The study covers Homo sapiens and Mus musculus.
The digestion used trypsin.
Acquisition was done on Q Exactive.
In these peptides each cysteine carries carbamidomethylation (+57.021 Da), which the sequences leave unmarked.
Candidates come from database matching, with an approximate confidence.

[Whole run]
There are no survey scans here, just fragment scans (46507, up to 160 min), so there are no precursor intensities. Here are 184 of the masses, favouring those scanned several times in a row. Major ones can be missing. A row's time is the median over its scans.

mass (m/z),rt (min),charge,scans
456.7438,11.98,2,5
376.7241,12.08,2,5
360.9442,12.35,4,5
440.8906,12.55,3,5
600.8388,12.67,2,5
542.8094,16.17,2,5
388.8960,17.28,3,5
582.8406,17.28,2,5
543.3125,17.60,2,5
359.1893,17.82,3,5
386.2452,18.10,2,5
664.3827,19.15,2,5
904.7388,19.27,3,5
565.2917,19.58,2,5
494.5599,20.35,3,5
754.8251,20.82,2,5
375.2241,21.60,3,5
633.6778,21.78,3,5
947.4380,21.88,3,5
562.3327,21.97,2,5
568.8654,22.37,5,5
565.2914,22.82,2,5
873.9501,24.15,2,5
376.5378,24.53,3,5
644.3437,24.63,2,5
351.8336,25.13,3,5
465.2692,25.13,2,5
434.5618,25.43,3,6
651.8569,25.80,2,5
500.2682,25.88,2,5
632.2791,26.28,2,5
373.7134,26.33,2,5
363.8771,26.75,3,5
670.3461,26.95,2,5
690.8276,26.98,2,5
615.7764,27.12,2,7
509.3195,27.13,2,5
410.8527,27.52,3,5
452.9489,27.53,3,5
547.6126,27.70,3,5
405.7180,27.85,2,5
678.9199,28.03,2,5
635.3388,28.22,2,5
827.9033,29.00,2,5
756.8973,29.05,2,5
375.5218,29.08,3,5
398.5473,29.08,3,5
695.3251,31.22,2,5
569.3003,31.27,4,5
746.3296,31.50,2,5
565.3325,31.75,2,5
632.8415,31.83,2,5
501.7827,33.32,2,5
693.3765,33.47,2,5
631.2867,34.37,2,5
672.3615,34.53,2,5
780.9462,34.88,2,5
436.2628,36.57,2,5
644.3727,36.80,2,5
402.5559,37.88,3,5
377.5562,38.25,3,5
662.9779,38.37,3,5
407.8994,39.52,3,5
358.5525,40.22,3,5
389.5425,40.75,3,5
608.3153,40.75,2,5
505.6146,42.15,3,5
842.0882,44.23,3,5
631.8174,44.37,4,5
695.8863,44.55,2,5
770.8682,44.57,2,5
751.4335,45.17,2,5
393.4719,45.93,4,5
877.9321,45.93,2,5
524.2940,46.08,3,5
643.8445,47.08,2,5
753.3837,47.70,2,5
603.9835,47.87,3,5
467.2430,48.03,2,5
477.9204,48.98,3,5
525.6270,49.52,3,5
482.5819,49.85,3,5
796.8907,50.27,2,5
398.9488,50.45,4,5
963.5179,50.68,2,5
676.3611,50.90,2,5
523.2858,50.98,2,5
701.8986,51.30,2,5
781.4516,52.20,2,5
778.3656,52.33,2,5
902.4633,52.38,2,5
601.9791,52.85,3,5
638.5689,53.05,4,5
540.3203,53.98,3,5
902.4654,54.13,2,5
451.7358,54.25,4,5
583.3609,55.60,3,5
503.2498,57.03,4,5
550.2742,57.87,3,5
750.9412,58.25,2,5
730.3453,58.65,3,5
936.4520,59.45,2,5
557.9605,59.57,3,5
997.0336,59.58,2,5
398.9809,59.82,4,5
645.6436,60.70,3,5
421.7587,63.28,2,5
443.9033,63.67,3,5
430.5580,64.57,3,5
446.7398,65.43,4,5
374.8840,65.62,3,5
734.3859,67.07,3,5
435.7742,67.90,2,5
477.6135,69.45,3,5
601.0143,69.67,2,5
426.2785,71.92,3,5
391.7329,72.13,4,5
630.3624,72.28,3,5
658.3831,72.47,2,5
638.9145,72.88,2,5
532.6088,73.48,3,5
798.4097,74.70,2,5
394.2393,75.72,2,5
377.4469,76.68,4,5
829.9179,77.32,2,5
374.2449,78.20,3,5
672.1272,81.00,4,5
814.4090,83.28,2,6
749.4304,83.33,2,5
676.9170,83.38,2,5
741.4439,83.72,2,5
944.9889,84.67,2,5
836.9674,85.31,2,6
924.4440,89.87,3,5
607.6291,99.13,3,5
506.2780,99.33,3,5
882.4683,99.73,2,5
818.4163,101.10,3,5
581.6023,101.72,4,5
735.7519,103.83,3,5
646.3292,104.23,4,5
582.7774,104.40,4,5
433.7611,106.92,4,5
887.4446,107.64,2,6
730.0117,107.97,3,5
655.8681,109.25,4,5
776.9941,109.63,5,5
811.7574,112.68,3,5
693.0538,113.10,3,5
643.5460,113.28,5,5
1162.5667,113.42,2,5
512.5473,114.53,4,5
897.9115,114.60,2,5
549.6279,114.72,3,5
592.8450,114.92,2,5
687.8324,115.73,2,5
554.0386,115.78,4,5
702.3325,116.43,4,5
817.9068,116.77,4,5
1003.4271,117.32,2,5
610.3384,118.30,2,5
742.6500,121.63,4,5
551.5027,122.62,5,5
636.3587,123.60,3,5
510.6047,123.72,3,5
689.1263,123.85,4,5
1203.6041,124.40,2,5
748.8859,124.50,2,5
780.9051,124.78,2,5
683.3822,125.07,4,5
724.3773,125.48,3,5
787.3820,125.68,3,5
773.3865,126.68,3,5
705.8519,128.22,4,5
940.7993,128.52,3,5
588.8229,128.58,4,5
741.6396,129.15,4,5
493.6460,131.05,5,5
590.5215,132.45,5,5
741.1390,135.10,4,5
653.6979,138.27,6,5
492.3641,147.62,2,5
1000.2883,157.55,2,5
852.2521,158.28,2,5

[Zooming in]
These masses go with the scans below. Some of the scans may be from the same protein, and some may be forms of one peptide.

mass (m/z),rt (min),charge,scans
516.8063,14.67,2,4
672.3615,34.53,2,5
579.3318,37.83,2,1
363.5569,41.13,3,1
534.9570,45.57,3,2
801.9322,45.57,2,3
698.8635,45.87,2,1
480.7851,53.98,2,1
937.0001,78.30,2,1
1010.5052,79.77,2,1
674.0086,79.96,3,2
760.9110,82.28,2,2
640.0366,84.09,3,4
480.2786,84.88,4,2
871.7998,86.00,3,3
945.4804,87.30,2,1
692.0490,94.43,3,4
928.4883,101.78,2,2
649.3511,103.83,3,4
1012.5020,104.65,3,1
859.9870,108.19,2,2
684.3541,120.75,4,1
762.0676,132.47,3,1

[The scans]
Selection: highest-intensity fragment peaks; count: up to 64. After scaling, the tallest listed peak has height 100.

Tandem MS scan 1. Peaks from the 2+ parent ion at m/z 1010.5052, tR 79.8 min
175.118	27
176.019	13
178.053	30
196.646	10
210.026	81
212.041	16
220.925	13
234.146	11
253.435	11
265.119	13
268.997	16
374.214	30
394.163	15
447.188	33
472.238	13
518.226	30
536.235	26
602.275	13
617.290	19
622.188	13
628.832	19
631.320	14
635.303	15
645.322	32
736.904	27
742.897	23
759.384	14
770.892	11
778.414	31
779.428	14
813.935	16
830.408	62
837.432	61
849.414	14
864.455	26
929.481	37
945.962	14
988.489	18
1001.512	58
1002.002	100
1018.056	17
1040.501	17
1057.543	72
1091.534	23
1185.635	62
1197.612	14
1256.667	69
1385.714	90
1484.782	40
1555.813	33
Likeliest peptide: EYTAAVEAKQVAQQEAQR (0.99)
Source protein: Prohibitin-2 (PHB2, Q99623)
Identified fragments: y1 (175.12), a2 (265.12), y3 (374.21), b3 (394.16), b4-H2O (447.19), b5-H2O (518.23), b5 (536.24), b6-H2O (617.29), y11²⁺ (628.83), y5 (631.32), b6 (635.30), y13²⁺ (742.90), y6 (759.38), y14²⁺ (778.41), y15²⁺ (813.94), y7 (830.41), y16²⁺ (864.46), y8 (929.48), parent-H2O²⁺ (1001.51), parent-NH3²⁺ (1002.00), y9-NH3 (1040.50), y9 (1057.54), b10 (1091.53), y10 (1185.64), y11 (1256.67), y12 (1385.71), y13 (1484.78), y14 (1555.81)

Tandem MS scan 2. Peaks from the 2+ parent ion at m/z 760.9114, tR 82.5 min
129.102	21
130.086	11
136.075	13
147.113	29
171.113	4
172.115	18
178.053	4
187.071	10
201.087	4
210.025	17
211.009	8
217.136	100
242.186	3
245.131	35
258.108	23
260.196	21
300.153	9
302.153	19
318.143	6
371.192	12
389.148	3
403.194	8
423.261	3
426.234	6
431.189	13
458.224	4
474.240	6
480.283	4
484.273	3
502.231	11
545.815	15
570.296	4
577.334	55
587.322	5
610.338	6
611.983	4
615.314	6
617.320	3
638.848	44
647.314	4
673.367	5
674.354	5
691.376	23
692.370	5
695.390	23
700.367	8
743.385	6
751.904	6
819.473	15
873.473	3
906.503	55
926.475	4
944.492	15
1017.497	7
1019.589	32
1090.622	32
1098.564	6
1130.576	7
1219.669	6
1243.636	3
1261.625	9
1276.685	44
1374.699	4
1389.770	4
Likeliest peptide: MLGEALSKNPGYIK (0.99)
Source protein: Prohibitin-2 (PHB2, Q99623)
Identified fragments: y1-H2O (129.10), y1-NH3 (130.09), immonium Y (136.08), y1 (147.11), LG internal (171.11), GE internal (187.07), EA internal (201.09), a2 (217.14), y2-H2O (242.19), b2 (245.13), GEA internal (258.11), y2 (260.20), LGE internal (300.15), b3 (302.15), PGY internal (318.14), LGEA internal (371.19), y3 (423.26), b4 (431.19), a5 (474.24), y4 (480.28), b5 (502.23), y10²⁺ (545.82), y5 (577.33), a6 (587.32), y11²⁺ (610.34), b6 (615.31), y12²⁺ (638.85), y6-NH3 (674.35), y6 (691.38), y13²⁺ (695.39), parent-H2O²⁺ (751.90), y7 (819.47), y8 (906.50), b9-H2O (926.48), b9 (944.49), y9 (1019.59), y10 (1090.62), b11 (1098.56), y11 (1219.67), b12 (1261.63), y12 (1276.69), b13 (1374.70), y13 (1389.77)

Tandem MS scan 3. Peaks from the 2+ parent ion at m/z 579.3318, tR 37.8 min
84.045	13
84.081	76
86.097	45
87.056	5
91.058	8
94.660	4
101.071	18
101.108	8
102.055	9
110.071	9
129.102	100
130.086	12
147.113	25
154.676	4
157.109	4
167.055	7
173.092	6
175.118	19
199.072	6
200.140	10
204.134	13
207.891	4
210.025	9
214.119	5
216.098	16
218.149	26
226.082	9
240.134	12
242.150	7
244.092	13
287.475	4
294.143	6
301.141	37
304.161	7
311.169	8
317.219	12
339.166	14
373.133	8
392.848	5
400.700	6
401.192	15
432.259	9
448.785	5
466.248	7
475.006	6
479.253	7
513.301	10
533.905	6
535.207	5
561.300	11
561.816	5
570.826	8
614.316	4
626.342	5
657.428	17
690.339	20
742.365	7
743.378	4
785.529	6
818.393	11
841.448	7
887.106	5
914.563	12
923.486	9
Likeliest peptide: NEEKLQVVAK (0.99)
Source protein: Inactive hydroxysteroid dehydrogenase-like protein 1 (HSDL1, Q3SXM5)
Identified fragments: immonium E-H2O (84.05), immonium K-NH3 (84.08), immonium L/I (86.10), a1 (87.06), immonium Q (101.07), immonium K (101.11), immonium E (102.06), y1-H2O (129.10), y1-NH3 (130.09), y1 (147.11), y2-H2O (200.14), a2 (216.10), y2 (218.15), b2-H2O (226.08), b2 (244.09), y3 (317.22), b3 (373.13), y8-H2O²⁺ (448.79), y9-H2O²⁺ (513.30), parent-NH3²⁺ (570.83), b5 (614.32), y6 (657.43), b6 (742.37), y7 (785.53), b7 (841.45), y8 (914.56), b8-NH3 (923.49)

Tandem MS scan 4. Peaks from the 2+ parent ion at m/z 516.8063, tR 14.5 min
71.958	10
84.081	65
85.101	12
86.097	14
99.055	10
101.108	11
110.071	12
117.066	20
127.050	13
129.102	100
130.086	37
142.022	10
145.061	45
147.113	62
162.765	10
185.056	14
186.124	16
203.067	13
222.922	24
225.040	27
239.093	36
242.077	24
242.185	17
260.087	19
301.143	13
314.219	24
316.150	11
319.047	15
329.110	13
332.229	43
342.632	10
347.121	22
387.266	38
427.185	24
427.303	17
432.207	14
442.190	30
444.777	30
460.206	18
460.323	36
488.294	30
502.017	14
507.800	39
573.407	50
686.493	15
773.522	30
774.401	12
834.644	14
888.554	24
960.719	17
Likeliest peptide: GSDSLIKGKK (0.99)
Source protein: Prohibitin-2 (PHB2, Q99623)
Identified fragments: immonium K-NH3 (84.08), immonium L/I (86.10), immonium K (101.11), a2 (117.07), b2-H2O (127.05), y1-H2O (129.10), y1-NH3 (130.09), b2 (145.06), y1 (147.11), SD-H2O internal (185.06), KG internal (186.12), SD internal (203.07), b3-H2O (242.08), IK internal (242.19), b3 (260.09), y3-H2O (314.22), DSL internal (316.15), b4-H2O (329.11), y3 (332.23), b4 (347.12), y7²⁺ (387.27), IKGK internal (427.30), a5 (432.21), b5-H2O (442.19), y8²⁺ (444.78), b5 (460.21), y4 (460.32), y9²⁺ (488.29), parent-H2O²⁺ (507.80), y5 (573.41), y6 (686.49), y7 (773.52), y8 (888.55)

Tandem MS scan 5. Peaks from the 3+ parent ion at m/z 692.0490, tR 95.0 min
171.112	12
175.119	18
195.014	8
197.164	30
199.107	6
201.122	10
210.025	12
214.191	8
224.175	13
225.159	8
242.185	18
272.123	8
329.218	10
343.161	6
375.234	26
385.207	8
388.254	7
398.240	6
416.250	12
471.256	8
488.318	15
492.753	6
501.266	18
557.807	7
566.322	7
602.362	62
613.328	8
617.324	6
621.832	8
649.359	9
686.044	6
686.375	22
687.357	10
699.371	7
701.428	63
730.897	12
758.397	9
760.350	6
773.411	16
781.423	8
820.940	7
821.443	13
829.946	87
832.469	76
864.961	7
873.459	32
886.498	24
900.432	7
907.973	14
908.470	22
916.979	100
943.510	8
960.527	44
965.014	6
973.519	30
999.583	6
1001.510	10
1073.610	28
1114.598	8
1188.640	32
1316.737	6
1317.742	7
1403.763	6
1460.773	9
Likeliest peptide: KISSPTGSKDLQMVNISLR (0.99)
Source protein: Prohibitin-2 (PHB2, Q99623)
Identified fragments: PT-CO internal (171.11), y1 (175.12), PT internal (199.11), IS internal (201.12), a2 (214.19), b2-H2O (224.18), b2-NH3 (225.16), b2 (242.19), SSP internal (272.12), b3 (329.22), SPTG internal (343.16), y3 (375.23), ISSP internal (385.21), a4 (388.25), b4-H2O (398.24), b4 (416.25), PTGSK internal (471.26), y4 (488.32), b10-NH3²⁺ (492.75), b10²⁺ (501.27), b11²⁺ (557.81), y5 (602.36), b12-NH3²⁺ (613.33), b12²⁺ (621.83), parent-H2O³⁺ (686.04), parent-NH3³⁺ (686.38), b13²⁺ (687.36), y6 (701.43), y13²⁺ (730.90), b8 (758.40), y14²⁺ (781.42), y15-H2O²⁺ (820.94), y15-H2O²⁺ 13C (821.44), y15²⁺ (829.95), y7 (832.47), y16²⁺ (873.46), b9 (886.50), y17-H2O²⁺ (907.97), y17-NH3²⁺ (908.47), y17²⁺ (916.98), y8 (960.53), y18-NH3²⁺ (965.01), y18²⁺ (973.52), y9 (1073.61), b11 (1114.60), y10 (1188.64), y11 (1316.74), y11 13C (1317.74), y12 (1403.76), y13 (1460.77)

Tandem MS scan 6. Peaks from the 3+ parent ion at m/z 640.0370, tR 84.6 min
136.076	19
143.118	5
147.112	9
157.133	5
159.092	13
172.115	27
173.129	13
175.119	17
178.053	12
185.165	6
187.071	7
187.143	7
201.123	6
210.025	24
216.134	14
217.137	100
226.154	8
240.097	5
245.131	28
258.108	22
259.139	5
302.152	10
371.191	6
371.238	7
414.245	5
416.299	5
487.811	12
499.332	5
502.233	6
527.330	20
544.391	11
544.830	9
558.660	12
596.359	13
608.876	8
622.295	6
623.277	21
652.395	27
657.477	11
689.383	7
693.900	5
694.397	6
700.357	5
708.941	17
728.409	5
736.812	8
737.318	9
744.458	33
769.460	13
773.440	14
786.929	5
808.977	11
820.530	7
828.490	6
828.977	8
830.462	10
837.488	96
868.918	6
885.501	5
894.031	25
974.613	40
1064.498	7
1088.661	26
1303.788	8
Relative to scan 2, this peptide measures about 397.28 Da heavier. Recurring here: scan 2's b2, b3, b5 and y1. Moved by the same mass: scan 2's y2 to 657.48 (y5 here), y3 to 820.53 (y6 here), y5 to 974.61 (y8 here), y6 to 1088.66 (y9 here), y8 to 1303.79 (y11 here).
Likeliest peptide: MLGEALSKNPGYIKLRK (0.99)
Source protein: Prohibitin-2 (PHB2, Q99623)
Identified fragments: immonium Y (136.08), y1 (147.11), LS-CO internal (173.13), GE internal (187.07), LS internal (201.12), SK internal (216.13), a2 (217.14), GEA-H2O internal (240.10), b2 (245.13), GEA internal (258.11), b3 (302.15), LGEA internal (371.19), y3 (416.30), y8²⁺ (487.81), b5 (502.23), y4 (544.39), y9²⁺ (544.83), y15³⁺ (558.66), y16³⁺ (596.36), y10²⁺ (608.88), y11²⁺ (652.40), y5 (657.48), y12²⁺ (708.94), y13²⁺ (744.46), y14²⁺ (808.98), y6 (820.53), y15-H2O²⁺ (828.49), y15-NH3²⁺ (828.98), y15²⁺ (837.49), y16²⁺ (894.03), y8 (974.61), y9 (1088.66), y11 (1303.79)

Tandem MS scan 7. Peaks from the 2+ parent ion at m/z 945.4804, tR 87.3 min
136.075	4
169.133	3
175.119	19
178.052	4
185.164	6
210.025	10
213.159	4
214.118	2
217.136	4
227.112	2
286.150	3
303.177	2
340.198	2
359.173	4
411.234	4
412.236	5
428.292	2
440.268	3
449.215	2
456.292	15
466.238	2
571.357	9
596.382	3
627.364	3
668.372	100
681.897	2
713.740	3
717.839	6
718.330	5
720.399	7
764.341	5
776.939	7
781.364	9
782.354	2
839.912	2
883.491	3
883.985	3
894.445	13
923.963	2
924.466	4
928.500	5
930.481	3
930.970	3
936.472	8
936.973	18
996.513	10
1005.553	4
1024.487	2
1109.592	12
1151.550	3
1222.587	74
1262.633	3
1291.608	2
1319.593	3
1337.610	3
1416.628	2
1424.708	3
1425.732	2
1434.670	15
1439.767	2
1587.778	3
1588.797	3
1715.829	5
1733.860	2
Likeliest peptide: VLSRPN[Deamidated]AQELPSMYQR (0.99)
Source protein: Prohibitin-2 (PHB2, Q99623)
Identified fragments: immonium Y (136.08), y1 (175.12), a2 (185.16), b2 (213.16), y2-NH3 (286.15), y2 (303.18), y3-NH3 (449.22), b4 (456.29), y3 (466.24), b6 (668.37), y12²⁺ (717.84), y6-NH3 (764.34), y6 (781.36), y7 (894.45), parent-H2O²⁺ (936.47), parent-NH3²⁺ (936.97), b9 (996.51), b10 (1109.59), y9 (1151.55), y10 (1222.59), y11-H2O (1319.59), y11 (1337.61), b13 (1424.71), y12 (1434.67), b14 (1587.78), b15 (1715.83)

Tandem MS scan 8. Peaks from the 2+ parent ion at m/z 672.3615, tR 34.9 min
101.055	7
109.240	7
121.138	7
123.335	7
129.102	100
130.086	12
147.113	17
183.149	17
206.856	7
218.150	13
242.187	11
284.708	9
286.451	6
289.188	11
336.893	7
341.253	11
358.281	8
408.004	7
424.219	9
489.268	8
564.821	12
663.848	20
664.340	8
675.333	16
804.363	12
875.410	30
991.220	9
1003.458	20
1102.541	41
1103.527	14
Likeliest peptide: KIVQAEGEAEAAK (0.99)
Source protein: Prohibitin-2 (PHB2, Q99623)
Identified fragments: y1-H2O (129.10), y1-NH3 (130.09), y1 (147.11), y2 (218.15), b2 (242.19), y3 (289.19), b3 (341.25), y5 (489.27), parent-NH3²⁺ (663.85), y7 (675.33), y8 (804.36), y9 (875.41), y10 (1003.46), y11 (1102.54)

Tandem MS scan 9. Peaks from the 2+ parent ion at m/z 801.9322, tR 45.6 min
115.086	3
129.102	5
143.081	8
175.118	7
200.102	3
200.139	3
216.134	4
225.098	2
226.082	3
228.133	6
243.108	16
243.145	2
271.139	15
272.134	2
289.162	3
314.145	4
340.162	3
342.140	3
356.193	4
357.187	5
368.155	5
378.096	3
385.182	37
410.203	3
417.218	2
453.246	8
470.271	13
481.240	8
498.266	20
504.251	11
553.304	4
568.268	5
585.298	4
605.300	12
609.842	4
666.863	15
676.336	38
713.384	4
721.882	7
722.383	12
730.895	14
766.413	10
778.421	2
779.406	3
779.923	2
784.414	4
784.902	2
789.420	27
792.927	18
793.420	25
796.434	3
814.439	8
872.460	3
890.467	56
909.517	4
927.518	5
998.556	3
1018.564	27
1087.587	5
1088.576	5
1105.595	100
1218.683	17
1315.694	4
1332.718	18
Likeliest peptide: AAQNISKTIATSQNR (0.99)
Source protein: Prohibitin-2 (PHB2, Q99623)
Identified fragments: a2 (115.09), b2 (143.08), y1 (175.12), AQ internal (200.10), NI-CO internal (200.14), SK internal (216.13), NI internal (228.13), QN internal (243.11), a3 (243.15), b3 (271.14), y2-NH3 (272.13), y2 (289.16), AQN internal (314.15), QNI internal (356.19), a4 (357.19), b4-NH3 (368.16), b4 (385.18), y3 (417.22), a5 (470.27), b5-NH3 (481.24), b5 (498.27), y4 (504.25), y10²⁺ (553.30), b6-NH3 (568.27), b6 (585.30), y5 (605.30), y11²⁺ (609.84), y12²⁺ (666.86), y6 (676.34), y13-H2O²⁺ (721.88), y13-NH3²⁺ (722.38), y13²⁺ (730.90), y14²⁺ (766.41), y7 (789.42), parent-H2O²⁺ (792.93), parent-NH3²⁺ (793.42), b8-H2O (796.43), b8 (814.44), y8-H2O (872.46), y8 (890.47), b9-H2O (909.52), b9 (927.52), b10 (998.56), y9 (1018.56), y10-H2O (1087.59), y10-NH3 (1088.58), y10 (1105.60), y11 (1218.68), y12-NH3 (1315.69), y12 (1332.72)

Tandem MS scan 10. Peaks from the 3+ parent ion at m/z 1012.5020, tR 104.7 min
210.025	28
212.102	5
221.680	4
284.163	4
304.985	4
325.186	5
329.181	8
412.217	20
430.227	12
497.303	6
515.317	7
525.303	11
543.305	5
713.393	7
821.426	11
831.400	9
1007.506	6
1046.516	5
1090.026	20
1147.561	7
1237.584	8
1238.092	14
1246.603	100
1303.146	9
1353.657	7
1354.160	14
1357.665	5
Likeliest peptide: SLQTLPTDSSTFDTDTFCPPRPKPVAR with an M+1 precursor (0.90)
Source protein: Mitochondrial dynamics protein MIEF1 (MIEF1, Q9NQG6)
Identified fragments: b3 (329.18), b4-H2O (412.22), b4 (430.23), a5 (515.32), b5-H2O (525.30), b5 (543.31), y12²⁺ (713.39), y14²⁺ (821.43), y18²⁺ (1046.52), y19²⁺ (1090.03), y20²⁺ (1147.56), y22-H2O²⁺ (1237.58), y22-NH3²⁺ (1238.09), y22²⁺ (1246.60), y23²⁺ (1303.15), y24²⁺ (1353.66), y24²⁺ 13C (1354.16)

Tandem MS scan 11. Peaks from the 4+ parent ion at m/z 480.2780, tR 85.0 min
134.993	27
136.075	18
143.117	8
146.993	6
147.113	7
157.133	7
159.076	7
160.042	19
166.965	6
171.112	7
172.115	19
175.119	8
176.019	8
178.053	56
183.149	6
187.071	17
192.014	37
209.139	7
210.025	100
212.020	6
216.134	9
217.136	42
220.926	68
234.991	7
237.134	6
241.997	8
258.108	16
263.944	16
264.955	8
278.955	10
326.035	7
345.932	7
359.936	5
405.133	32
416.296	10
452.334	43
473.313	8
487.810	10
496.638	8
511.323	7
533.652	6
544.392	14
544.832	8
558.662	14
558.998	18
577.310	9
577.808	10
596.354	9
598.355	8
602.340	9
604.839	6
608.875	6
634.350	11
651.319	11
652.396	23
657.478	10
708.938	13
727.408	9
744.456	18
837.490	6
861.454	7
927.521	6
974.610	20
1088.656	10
Same neutral mass as scan 6, in a different charge state and at about the same time. Shared peaks include scan 6's y9²⁺, y10²⁺, y11²⁺, y12²⁺, y13²⁺, y15²⁺, y15³⁺ and y16³⁺.
Likeliest peptide: MLGEALSKNPGYIKLRK (0.99)
Source protein: Prohibitin-2 (PHB2, Q99623)
Identified fragments: immonium Y (136.08), y1 (147.11), a2 (217.14), GEA internal (258.11), y3 (416.30), y8²⁺ (487.81), y13³⁺ (496.64), y4 (544.39), y9²⁺ (544.83), y15³⁺ (558.66), y15³⁺ 13C (559.00), y16³⁺ (596.35), y10²⁺ (608.88), y11²⁺ (652.40), y5 (657.48), y12²⁺ (708.94), y13²⁺ (744.46), y15²⁺ (837.49), y8 (974.61), y9 (1088.66)

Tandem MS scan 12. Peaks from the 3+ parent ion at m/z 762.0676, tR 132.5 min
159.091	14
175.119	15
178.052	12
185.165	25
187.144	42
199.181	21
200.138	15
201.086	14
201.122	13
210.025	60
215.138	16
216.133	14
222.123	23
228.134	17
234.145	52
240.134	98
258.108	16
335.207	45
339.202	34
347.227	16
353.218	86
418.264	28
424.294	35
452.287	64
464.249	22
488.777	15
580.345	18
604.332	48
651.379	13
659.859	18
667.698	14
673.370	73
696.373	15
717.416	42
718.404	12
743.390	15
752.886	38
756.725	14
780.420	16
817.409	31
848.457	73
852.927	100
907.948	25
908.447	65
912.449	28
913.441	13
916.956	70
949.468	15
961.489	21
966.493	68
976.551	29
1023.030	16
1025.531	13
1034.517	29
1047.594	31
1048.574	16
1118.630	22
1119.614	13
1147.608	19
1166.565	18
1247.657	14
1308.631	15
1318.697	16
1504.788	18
Likeliest peptide: [Gln->pyro-Glu]-QKIVQAEGEAEAAKMLGEALSK (0.99)
Source protein: Prohibitin-2 (PHB2, Q99623)
Identified fragments: AK internal (200.14), AE internal (201.09), y4-NH3²⁺ (201.12), y2-H2O (216.13), b2-H2O (222.12), VQ internal (228.13), y2 (234.15), b2 (240.13), AEG internal (258.11), b3-H2O (335.21), y3 (347.23), b3 (353.22), y4 (418.26), a4 (424.29), b4 (452.29), y9²⁺ (488.78), b5 (580.35), y6 (604.33), b6 (651.38), y13²⁺ (659.86), y7 (717.42), y15²⁺ (752.89), b7 (780.42), y16²⁺ (817.41), y8 (848.46), y17²⁺ (852.93), y18-H2O²⁺ (907.95), y18-NH3²⁺ (908.45), y18²⁺ (916.96), b9-NH3 (949.47), b9 (966.49), y9 (976.55), y20²⁺ (1023.03), y10 (1047.59), y11 (1118.63), b11 (1166.57), y12 (1247.66), b13 (1308.63), y13 (1318.70), y15 (1504.79)

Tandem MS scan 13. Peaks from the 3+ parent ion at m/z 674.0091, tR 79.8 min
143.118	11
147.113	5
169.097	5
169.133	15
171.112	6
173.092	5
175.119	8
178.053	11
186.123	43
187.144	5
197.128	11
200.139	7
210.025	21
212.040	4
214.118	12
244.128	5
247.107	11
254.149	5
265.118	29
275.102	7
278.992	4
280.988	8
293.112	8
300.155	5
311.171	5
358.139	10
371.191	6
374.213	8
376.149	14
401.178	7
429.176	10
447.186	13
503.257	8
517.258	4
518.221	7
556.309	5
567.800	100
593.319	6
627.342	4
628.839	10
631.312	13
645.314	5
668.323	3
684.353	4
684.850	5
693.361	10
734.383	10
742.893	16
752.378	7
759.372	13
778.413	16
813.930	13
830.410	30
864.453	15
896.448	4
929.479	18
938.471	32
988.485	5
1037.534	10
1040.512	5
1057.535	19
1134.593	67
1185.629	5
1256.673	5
Same neutral mass as scan 1, in a different charge state and at about the same time. The peaks in common include that scan's y9, y10, y11, y11²⁺, y13²⁺, y14²⁺, y15²⁺ and y16²⁺.
Likeliest peptide: EYTAAVEAKQVAQQEAQR (0.99)
Source protein: Prohibitin-2 (PHB2, Q99623)
Identified fragments: AV-CO internal (143.12), AV internal (171.11), TA internal (173.09), y1 (175.12), AK internal (200.14), TAA internal (244.13), a2 (265.12), b2-H2O (275.10), b2 (293.11), AVE internal (300.16), AAVE internal (371.19), y3 (374.21), b3-H2O (376.15), b4-H2O (447.19), y4 (503.26), b5-H2O (518.22), y10²⁺ (593.32), y11²⁺ (628.84), y5 (631.31), y12-H2O²⁺ (684.35), y12-NH3²⁺ (684.85), y12²⁺ (693.36), y13-NH3²⁺ (734.38), y13²⁺ (742.89), y6 (759.37), y14²⁺ (778.41), y15²⁺ (813.93), y7 (830.41), y16²⁺ (864.45), y8 (929.48), y9-NH3 (1040.51), y9 (1057.54), y10 (1185.63), y11 (1256.67)

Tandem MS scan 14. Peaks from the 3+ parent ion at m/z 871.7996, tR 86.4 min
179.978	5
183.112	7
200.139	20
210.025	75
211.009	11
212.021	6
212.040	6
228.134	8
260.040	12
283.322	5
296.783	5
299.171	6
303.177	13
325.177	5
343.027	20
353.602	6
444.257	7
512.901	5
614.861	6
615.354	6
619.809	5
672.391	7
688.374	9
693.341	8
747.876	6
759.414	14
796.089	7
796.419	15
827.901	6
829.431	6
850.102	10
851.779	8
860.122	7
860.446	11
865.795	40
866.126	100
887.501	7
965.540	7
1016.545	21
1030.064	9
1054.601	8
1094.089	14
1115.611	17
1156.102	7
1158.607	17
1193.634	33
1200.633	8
Likeliest peptide: QVAQQEAQRAQFLVEKAKQEQR (0.99)
Source protein: Prohibitin-2 (PHB2, Q99623)
Identified fragments: a2 (200.14), b2 (228.13), b3 (299.17), y2 (303.18), y7²⁺ (444.26), y10²⁺ (614.86), b11²⁺ (619.81), y5 (688.37), b12²⁺ (693.34), y6 (759.41), y20³⁺ (796.09), y20³⁺ 13C (796.42), parent-H2O³⁺ (865.80), parent-NH3³⁺ (866.13), y7 (887.50), y16²⁺ (965.54), y8 (1016.55), y17²⁺ (1030.06), y18²⁺ (1094.09), y9 (1115.61), b20²⁺ (1156.10), y20²⁺ (1193.63)

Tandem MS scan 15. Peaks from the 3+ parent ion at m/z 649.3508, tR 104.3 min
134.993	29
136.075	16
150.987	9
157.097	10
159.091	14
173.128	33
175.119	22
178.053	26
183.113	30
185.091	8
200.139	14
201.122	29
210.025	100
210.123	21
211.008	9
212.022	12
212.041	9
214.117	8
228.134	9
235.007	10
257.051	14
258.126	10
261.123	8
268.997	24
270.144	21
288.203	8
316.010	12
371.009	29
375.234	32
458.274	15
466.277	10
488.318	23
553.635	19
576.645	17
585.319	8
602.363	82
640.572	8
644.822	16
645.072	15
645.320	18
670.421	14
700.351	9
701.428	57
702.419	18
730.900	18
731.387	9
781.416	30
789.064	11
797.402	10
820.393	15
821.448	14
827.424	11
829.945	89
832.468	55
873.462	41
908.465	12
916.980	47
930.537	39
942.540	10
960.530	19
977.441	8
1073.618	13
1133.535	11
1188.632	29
Relative to scan 5, this peptide measures about 128.09 Da lighter. The peaks in common include scan 5's y8, y9, y10, y13²⁺, y14²⁺, y15²⁺, y16²⁺ and y17²⁺. Moved by the same mass: scan 5's b3 to 201.12 (b2 here).
Likeliest peptide: ISSPTGSKDLQMVNISLR (0.99)
Source protein: Prohibitin-2 (PHB2, Q99623)
Identified fragments: SP-CO internal (157.10), a2 (173.13), y1 (175.12), b2-H2O (183.11), SP internal (185.09), NI-CO internal (200.14), b2 (201.12), VN internal (214.12), NI internal (228.13), b3-H2O (270.14), y2 (288.20), y3 (375.23), y4 (488.32), y15³⁺ (553.64), y5 (602.36), y6 (701.43), y13²⁺ (730.90), y14²⁺ (781.42), y15²⁺ (829.95), y7 (832.47), y16²⁺ (873.46), y17-NH3²⁺ (908.47), y17²⁺ (916.98), y8 (960.53), y9 (1073.62), y10 (1188.63)

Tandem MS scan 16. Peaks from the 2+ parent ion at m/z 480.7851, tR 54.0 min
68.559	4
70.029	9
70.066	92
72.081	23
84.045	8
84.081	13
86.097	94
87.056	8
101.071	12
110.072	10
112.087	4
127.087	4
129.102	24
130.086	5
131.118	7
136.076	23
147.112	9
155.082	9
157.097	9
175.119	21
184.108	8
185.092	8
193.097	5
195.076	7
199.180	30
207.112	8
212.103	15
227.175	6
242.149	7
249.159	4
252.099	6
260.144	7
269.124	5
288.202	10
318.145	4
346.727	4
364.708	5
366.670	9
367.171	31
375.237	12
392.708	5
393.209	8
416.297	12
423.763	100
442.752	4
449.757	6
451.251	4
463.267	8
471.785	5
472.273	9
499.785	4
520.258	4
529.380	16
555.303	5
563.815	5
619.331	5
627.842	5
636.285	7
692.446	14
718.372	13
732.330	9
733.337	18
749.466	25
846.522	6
Likeliest peptide: NPGYIKLR (0.99)
Source protein: Prohibitin-2 (PHB2, Q99623)
Identified fragments: immonium P (70.07), immonium K-NH3 (84.08), immonium L/I (86.10), a1 (87.06), immonium R-NH3 (112.09), PG-CO internal (127.09), immonium Y (136.08), PG internal (155.08), y1 (175.12), a2 (184.11), b2-NH3 (195.08), b2 (212.10), b3-NH3 (252.10), b3 (269.12), y2 (288.20), PGY internal (318.15), y5²⁺ (346.73), y6²⁺ (375.24), y3 (416.30), y7²⁺ (423.76), parent-NH3²⁺ (472.27), y4 (529.38), y5 (692.45), y6 (749.47), y7 (846.52)

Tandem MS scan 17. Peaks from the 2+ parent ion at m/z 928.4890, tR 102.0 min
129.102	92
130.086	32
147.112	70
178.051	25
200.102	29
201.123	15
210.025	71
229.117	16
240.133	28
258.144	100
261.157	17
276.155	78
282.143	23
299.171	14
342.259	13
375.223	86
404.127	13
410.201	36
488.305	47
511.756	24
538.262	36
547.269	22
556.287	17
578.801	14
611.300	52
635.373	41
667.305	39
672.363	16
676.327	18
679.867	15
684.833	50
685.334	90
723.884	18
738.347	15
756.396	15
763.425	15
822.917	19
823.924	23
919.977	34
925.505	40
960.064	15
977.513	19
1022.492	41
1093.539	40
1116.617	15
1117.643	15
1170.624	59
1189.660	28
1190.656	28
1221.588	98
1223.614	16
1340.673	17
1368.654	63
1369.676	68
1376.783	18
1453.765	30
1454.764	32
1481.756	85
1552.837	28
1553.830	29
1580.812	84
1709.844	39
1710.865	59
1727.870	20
Likeliest peptide: [Gln->pyro-Glu]-QVAQQEAQRAQFLVEK (0.99)
Source protein: Prohibitin-2 (PHB2, Q99623)
Identified fragments: y1-H2O (129.10), y1-NH3 (130.09), y1 (147.11), AQ internal (200.10), VE-CO internal (201.12), VE internal (229.12), y2-H2O (258.14), FL internal (261.16), y2 (276.16), b3 (282.14), VAQ internal (299.17), y3 (375.22), b4 (410.20), y4 (488.31), b9²⁺ (511.76), b5 (538.26), b10²⁺ (547.27), b11²⁺ (611.30), y5 (635.37), b6 (667.31), b12-NH3²⁺ (676.33), b12²⁺ (684.83), y12²⁺ (723.88), b7 (738.35), y6 (763.43), parent-NH3²⁺ (919.98), b9 (1022.49), b10 (1093.54), y10 (1189.66), y10 13C (1190.66), b11 (1221.59), a12 (1340.67), b12 (1368.65), b13 (1481.76), b14 (1580.81), b15 (1709.84)

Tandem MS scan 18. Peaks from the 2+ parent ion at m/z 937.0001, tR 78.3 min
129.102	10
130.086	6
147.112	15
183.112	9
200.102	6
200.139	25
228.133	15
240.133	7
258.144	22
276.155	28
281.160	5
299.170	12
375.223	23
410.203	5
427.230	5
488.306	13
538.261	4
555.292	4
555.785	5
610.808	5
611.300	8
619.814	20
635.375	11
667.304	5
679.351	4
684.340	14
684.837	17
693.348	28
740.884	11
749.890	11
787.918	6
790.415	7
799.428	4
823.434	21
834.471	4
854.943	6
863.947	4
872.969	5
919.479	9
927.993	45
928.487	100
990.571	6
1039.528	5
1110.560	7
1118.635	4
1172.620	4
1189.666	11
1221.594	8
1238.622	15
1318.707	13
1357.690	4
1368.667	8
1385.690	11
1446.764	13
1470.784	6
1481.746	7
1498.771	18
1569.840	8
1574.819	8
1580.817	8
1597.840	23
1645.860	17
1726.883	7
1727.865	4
Compared with scan 17, the neutral mass is about 17.02 Da heavier. Recurring here: scan 17's y1, y2, y3, y4, y5 and y10. Moved by the same mass: scan 17's b3 to 299.17, b4 to 427.23, b5 to 555.29, b9 to 1039.53, b10 to 1110.56.
Likeliest peptide: QVAQQEAQRAQFLVEK (0.99)
Source protein: Prohibitin-2 (PHB2, Q99623)
Identified fragments: y1-H2O (129.10), y1-NH3 (130.09), y1 (147.11), AQ internal (200.10), a2 (200.14), b2 (228.13), y2-H2O (258.14), y2 (276.16), b3-H2O (281.16), b3 (299.17), y3 (375.22), b4-NH3 (410.20), b4 (427.23), y4 (488.31), b5-NH3 (538.26), b5 (555.29), b10²⁺ (555.79), b11-H2O²⁺ (610.81), b11-NH3²⁺ (611.30), b11²⁺ (619.81), y5 (635.38), b6-NH3 (667.30), b12-NH3²⁺ (684.84), b12²⁺ (693.35), b13-H2O²⁺ (740.88), b13²⁺ (749.89), y13²⁺ (787.92), b14-H2O²⁺ (790.42), b14²⁺ (799.43), y14²⁺ (823.43), y7 (834.47), b15-H2O²⁺ (854.94), b15²⁺ (863.95), y15²⁺ (872.97), parent-H2O²⁺ (927.99), parent-NH3²⁺ (928.49), y8 (990.57), b9 (1039.53), b10 (1110.56), y9 (1118.64), y10 (1189.67), b11-NH3 (1221.59), b11 (1238.62), y11 (1318.71), a12 (1357.69), b12-NH3 (1368.67), b12 (1385.69), y12 (1446.76), a13 (1470.78), b13-NH3 (1481.75), b13 (1498.77), a14 (1569.84), y13 (1574.82), b14-NH3 (1580.82), b14 (1597.84), y14 (1645.86), b15 (1726.88)

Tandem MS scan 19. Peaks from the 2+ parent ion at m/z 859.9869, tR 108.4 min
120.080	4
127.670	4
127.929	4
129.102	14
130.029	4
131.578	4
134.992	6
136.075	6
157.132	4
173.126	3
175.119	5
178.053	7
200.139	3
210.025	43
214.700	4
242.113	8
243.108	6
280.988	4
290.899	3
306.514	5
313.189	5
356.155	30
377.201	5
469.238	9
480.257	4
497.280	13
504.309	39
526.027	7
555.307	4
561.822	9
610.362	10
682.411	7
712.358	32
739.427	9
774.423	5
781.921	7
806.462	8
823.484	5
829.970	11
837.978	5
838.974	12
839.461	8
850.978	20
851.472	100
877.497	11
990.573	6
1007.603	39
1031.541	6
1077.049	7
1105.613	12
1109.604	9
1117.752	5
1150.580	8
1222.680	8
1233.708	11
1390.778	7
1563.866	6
Likeliest peptide: [Acetyl]-AQNLKDLAGRLPAGPR (0.99)
Source protein: Prohibitin-2 (PHB2, Q99623)
Identified fragments: y1 (175.12), b2 (242.11), QN internal (243.11), b3 (356.16), b4 (469.24), y5-NH3 (480.26), y5 (497.28), y10²⁺ (504.31), b10²⁺ (555.31), y11²⁺ (561.82), y6 (610.36), y13²⁺ (682.41), b6 (712.36), y14²⁺ (739.43), y8-NH3 (806.46), y8 (823.48), parent-H2O²⁺ (850.98), parent-NH3²⁺ (851.47), y9-NH3 (877.50), y10-NH3 (990.57), y10 (1007.60), y11-NH3 (1105.61), b10 (1109.60), b11 (1222.68), y12-NH3 (1233.71), b13 (1390.78)

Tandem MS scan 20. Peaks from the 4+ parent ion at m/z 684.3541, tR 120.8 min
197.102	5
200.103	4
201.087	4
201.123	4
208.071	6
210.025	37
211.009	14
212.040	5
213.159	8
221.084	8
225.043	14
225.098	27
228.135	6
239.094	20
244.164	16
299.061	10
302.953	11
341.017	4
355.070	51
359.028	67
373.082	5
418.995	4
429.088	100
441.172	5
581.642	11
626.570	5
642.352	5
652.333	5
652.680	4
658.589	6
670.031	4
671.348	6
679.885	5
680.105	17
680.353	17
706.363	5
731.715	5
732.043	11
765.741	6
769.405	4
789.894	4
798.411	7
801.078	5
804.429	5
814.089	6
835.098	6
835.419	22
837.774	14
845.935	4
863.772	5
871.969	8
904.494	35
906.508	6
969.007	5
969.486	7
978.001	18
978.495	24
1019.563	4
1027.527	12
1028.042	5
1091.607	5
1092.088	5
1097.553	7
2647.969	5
Likeliest peptide: no peptide assigned

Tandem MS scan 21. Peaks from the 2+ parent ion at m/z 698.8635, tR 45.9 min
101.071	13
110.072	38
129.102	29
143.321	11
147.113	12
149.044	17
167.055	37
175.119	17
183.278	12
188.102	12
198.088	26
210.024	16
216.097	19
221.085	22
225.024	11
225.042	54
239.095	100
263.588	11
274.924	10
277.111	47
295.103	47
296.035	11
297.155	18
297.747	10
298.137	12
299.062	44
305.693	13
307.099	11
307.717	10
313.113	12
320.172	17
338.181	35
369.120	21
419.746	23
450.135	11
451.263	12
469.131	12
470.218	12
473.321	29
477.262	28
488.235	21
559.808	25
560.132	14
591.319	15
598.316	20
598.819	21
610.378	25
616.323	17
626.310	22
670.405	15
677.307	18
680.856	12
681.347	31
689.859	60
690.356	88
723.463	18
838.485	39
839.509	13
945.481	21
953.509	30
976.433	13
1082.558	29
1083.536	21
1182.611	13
Likeliest peptide: KEGENFK[Acetyl]ALYR (0.45)
Source protein: Tetratricopeptide repeat protein 9A (TTC9, Q92623), if the peptide is right
Identified fragments: y1 (175.12), b3-H2O (297.16), b3-NH3 (298.14), y2-H2O (320.17), y2 (338.18), y3 (451.26), y7²⁺ (477.26), parent-H2O²⁺ (689.86), parent-H2O²⁺ 13C (690.36), y7 (953.51), y8 (1082.56)

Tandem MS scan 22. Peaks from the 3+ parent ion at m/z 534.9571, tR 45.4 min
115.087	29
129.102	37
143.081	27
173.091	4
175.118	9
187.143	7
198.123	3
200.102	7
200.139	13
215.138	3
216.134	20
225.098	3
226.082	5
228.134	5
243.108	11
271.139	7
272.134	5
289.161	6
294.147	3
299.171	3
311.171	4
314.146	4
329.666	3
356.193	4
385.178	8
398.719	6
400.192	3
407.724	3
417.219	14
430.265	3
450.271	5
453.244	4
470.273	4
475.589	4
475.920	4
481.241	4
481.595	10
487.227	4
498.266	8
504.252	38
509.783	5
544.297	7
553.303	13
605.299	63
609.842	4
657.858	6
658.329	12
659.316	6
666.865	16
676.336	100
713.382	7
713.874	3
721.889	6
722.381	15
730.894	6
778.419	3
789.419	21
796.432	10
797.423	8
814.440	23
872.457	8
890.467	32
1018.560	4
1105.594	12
Same neutral mass as scan 9, in a different charge state and at about the same time. Shared peaks include scan 9's y7, y8, y9, y10, y10²⁺, y11²⁺, y12²⁺ and y13²⁺.
Likeliest peptide: AAQNISKTIATSQNR (0.99)
Source protein: Prohibitin-2 (PHB2, Q99623)
Identified fragments: a2 (115.09), b2 (143.08), AT internal (173.09), y1 (175.12), TI-CO internal (187.14), SK-H2O internal (198.12), AQ internal (200.10), NI-CO internal (200.14), TI internal (215.14), SK internal (216.13), NI internal (228.13), QN internal (243.11), b3 (271.14), y2-NH3 (272.13), y2 (289.16), y5-H2O²⁺ (294.15), AQN internal (314.15), y6-H2O²⁺ (329.67), QNI internal (356.19), b4 (385.18), b8-H2O²⁺ (398.72), y3-NH3 (400.19), b8²⁺ (407.72), y3 (417.22), ISKT internal (430.27), a5 (470.27), b5-NH3 (481.24), y4-NH3 (487.23), b5 (498.27), y4 (504.25), y9²⁺ (509.78), y10-H2O²⁺ (544.30), y10²⁺ (553.30), y5 (605.30), y11²⁺ (609.84), b13²⁺ (657.86), y6-H2O (658.33), y6-NH3 (659.32), y12²⁺ (666.87), y6 (676.34), y13-H2O²⁺ (721.89), y13-NH3²⁺ (722.38), y13²⁺ (730.89), y7 (789.42), b8-H2O (796.43), b8 (814.44), y8-H2O (872.46), y8 (890.47), y9 (1018.56), y10 (1105.59)

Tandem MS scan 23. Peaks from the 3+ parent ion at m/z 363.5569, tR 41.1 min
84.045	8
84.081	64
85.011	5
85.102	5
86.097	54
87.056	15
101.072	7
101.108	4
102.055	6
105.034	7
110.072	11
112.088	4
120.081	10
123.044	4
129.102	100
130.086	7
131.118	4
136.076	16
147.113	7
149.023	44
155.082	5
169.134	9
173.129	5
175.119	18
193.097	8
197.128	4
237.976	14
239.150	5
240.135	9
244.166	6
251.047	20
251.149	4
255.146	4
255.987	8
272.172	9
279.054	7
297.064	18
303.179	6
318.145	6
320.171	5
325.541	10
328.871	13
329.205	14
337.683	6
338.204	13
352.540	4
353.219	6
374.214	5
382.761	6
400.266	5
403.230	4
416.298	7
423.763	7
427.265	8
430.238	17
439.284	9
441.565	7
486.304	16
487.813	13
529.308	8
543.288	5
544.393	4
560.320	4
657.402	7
Against scan 16, the neutral mass is about 128.09 Da heavier. Moved by the same mass, divided by the ion's charge: scan 16's y2 to 416.30 (y3 here), y3 to 544.39 (y4 here), y6²⁺ to 439.28 (y7²⁺ here), y7²⁺ to 487.81 (y8²⁺ here).
Likeliest peptide: NPGYIKLRK (0.98)
Source protein: Prohibitin-2 (PHB2, Q99623)
Identified fragments: immonium K-NH3 (84.08), immonium L/I (86.10), a1 (87.06), immonium K (101.11), immonium R-NH3 (112.09), y1-H2O (129.10), y1-NH3 (130.09), immonium Y (136.08), y1 (147.11), y8³⁺ (325.54), y3 (416.30), y7²⁺ (439.28), y8²⁺ (487.81), y4 (544.39)

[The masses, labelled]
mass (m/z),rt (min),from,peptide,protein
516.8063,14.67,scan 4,GSDSLIKGKK,PHB2
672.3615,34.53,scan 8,KIVQAEGEAEAAK,PHB2
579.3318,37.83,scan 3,NEEKLQVVAK,HSDL1
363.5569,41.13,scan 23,NPGYIKLRK,PHB2
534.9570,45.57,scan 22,AAQNISKTIATSQNR,PHB2
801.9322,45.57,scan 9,AAQNISKTIATSQNR,PHB2
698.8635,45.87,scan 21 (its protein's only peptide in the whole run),KEGENFK[Acetyl]ALYR (only a guess),"TTC9, if the peptide is right (rests on one peptide)"
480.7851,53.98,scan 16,NPGYIKLR,PHB2
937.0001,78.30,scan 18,QVAQQEAQRAQFLVEK,PHB2
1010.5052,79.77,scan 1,EYTAAVEAKQVAQQEAQR,PHB2
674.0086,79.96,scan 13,EYTAAVEAKQVAQQEAQR,PHB2
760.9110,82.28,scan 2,MLGEALSKNPGYIK,PHB2
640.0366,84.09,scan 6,MLGEALSKNPGYIKLRK,PHB2
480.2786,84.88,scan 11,MLGEALSKNPGYIKLRK,PHB2
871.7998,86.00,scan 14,QVAQQEAQRAQFLVEKAKQEQR,PHB2
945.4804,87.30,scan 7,VLSRPN[Deamidated]AQELPSMYQR,PHB2
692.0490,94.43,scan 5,KISSPTGSKDLQMVNISLR,PHB2
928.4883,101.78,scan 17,[Gln->pyro-Glu]-QVAQQEAQRAQFLVEK,PHB2
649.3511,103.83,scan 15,ISSPTGSKDLQMVNISLR,PHB2
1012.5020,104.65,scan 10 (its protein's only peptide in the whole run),SLQTLPTDSSTFDTDTFCPPRPKPVAR with an M+1 precursor,MIEF1 (rests on one peptide)
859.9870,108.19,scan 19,[Acetyl]-AQNLKDLAGRLPAGPR,PHB2
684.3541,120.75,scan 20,unassigned,-
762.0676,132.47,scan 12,[Gln->pyro-Glu]-QKIVQAEGEAEAAKMLGEALSK,PHB2

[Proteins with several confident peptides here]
- Scans 1, 2, 4, 5, 6, 7, 8, 9, 11, 12, 13, 14, 15, 16, 17, 18, 19, 22 and 23: 15 peptides of Prohibitin-2 (PHB2, Q99623). These scans cover residues 2-17, 89-123, 192-253, 256-270 and 290-299 of its 299 residues.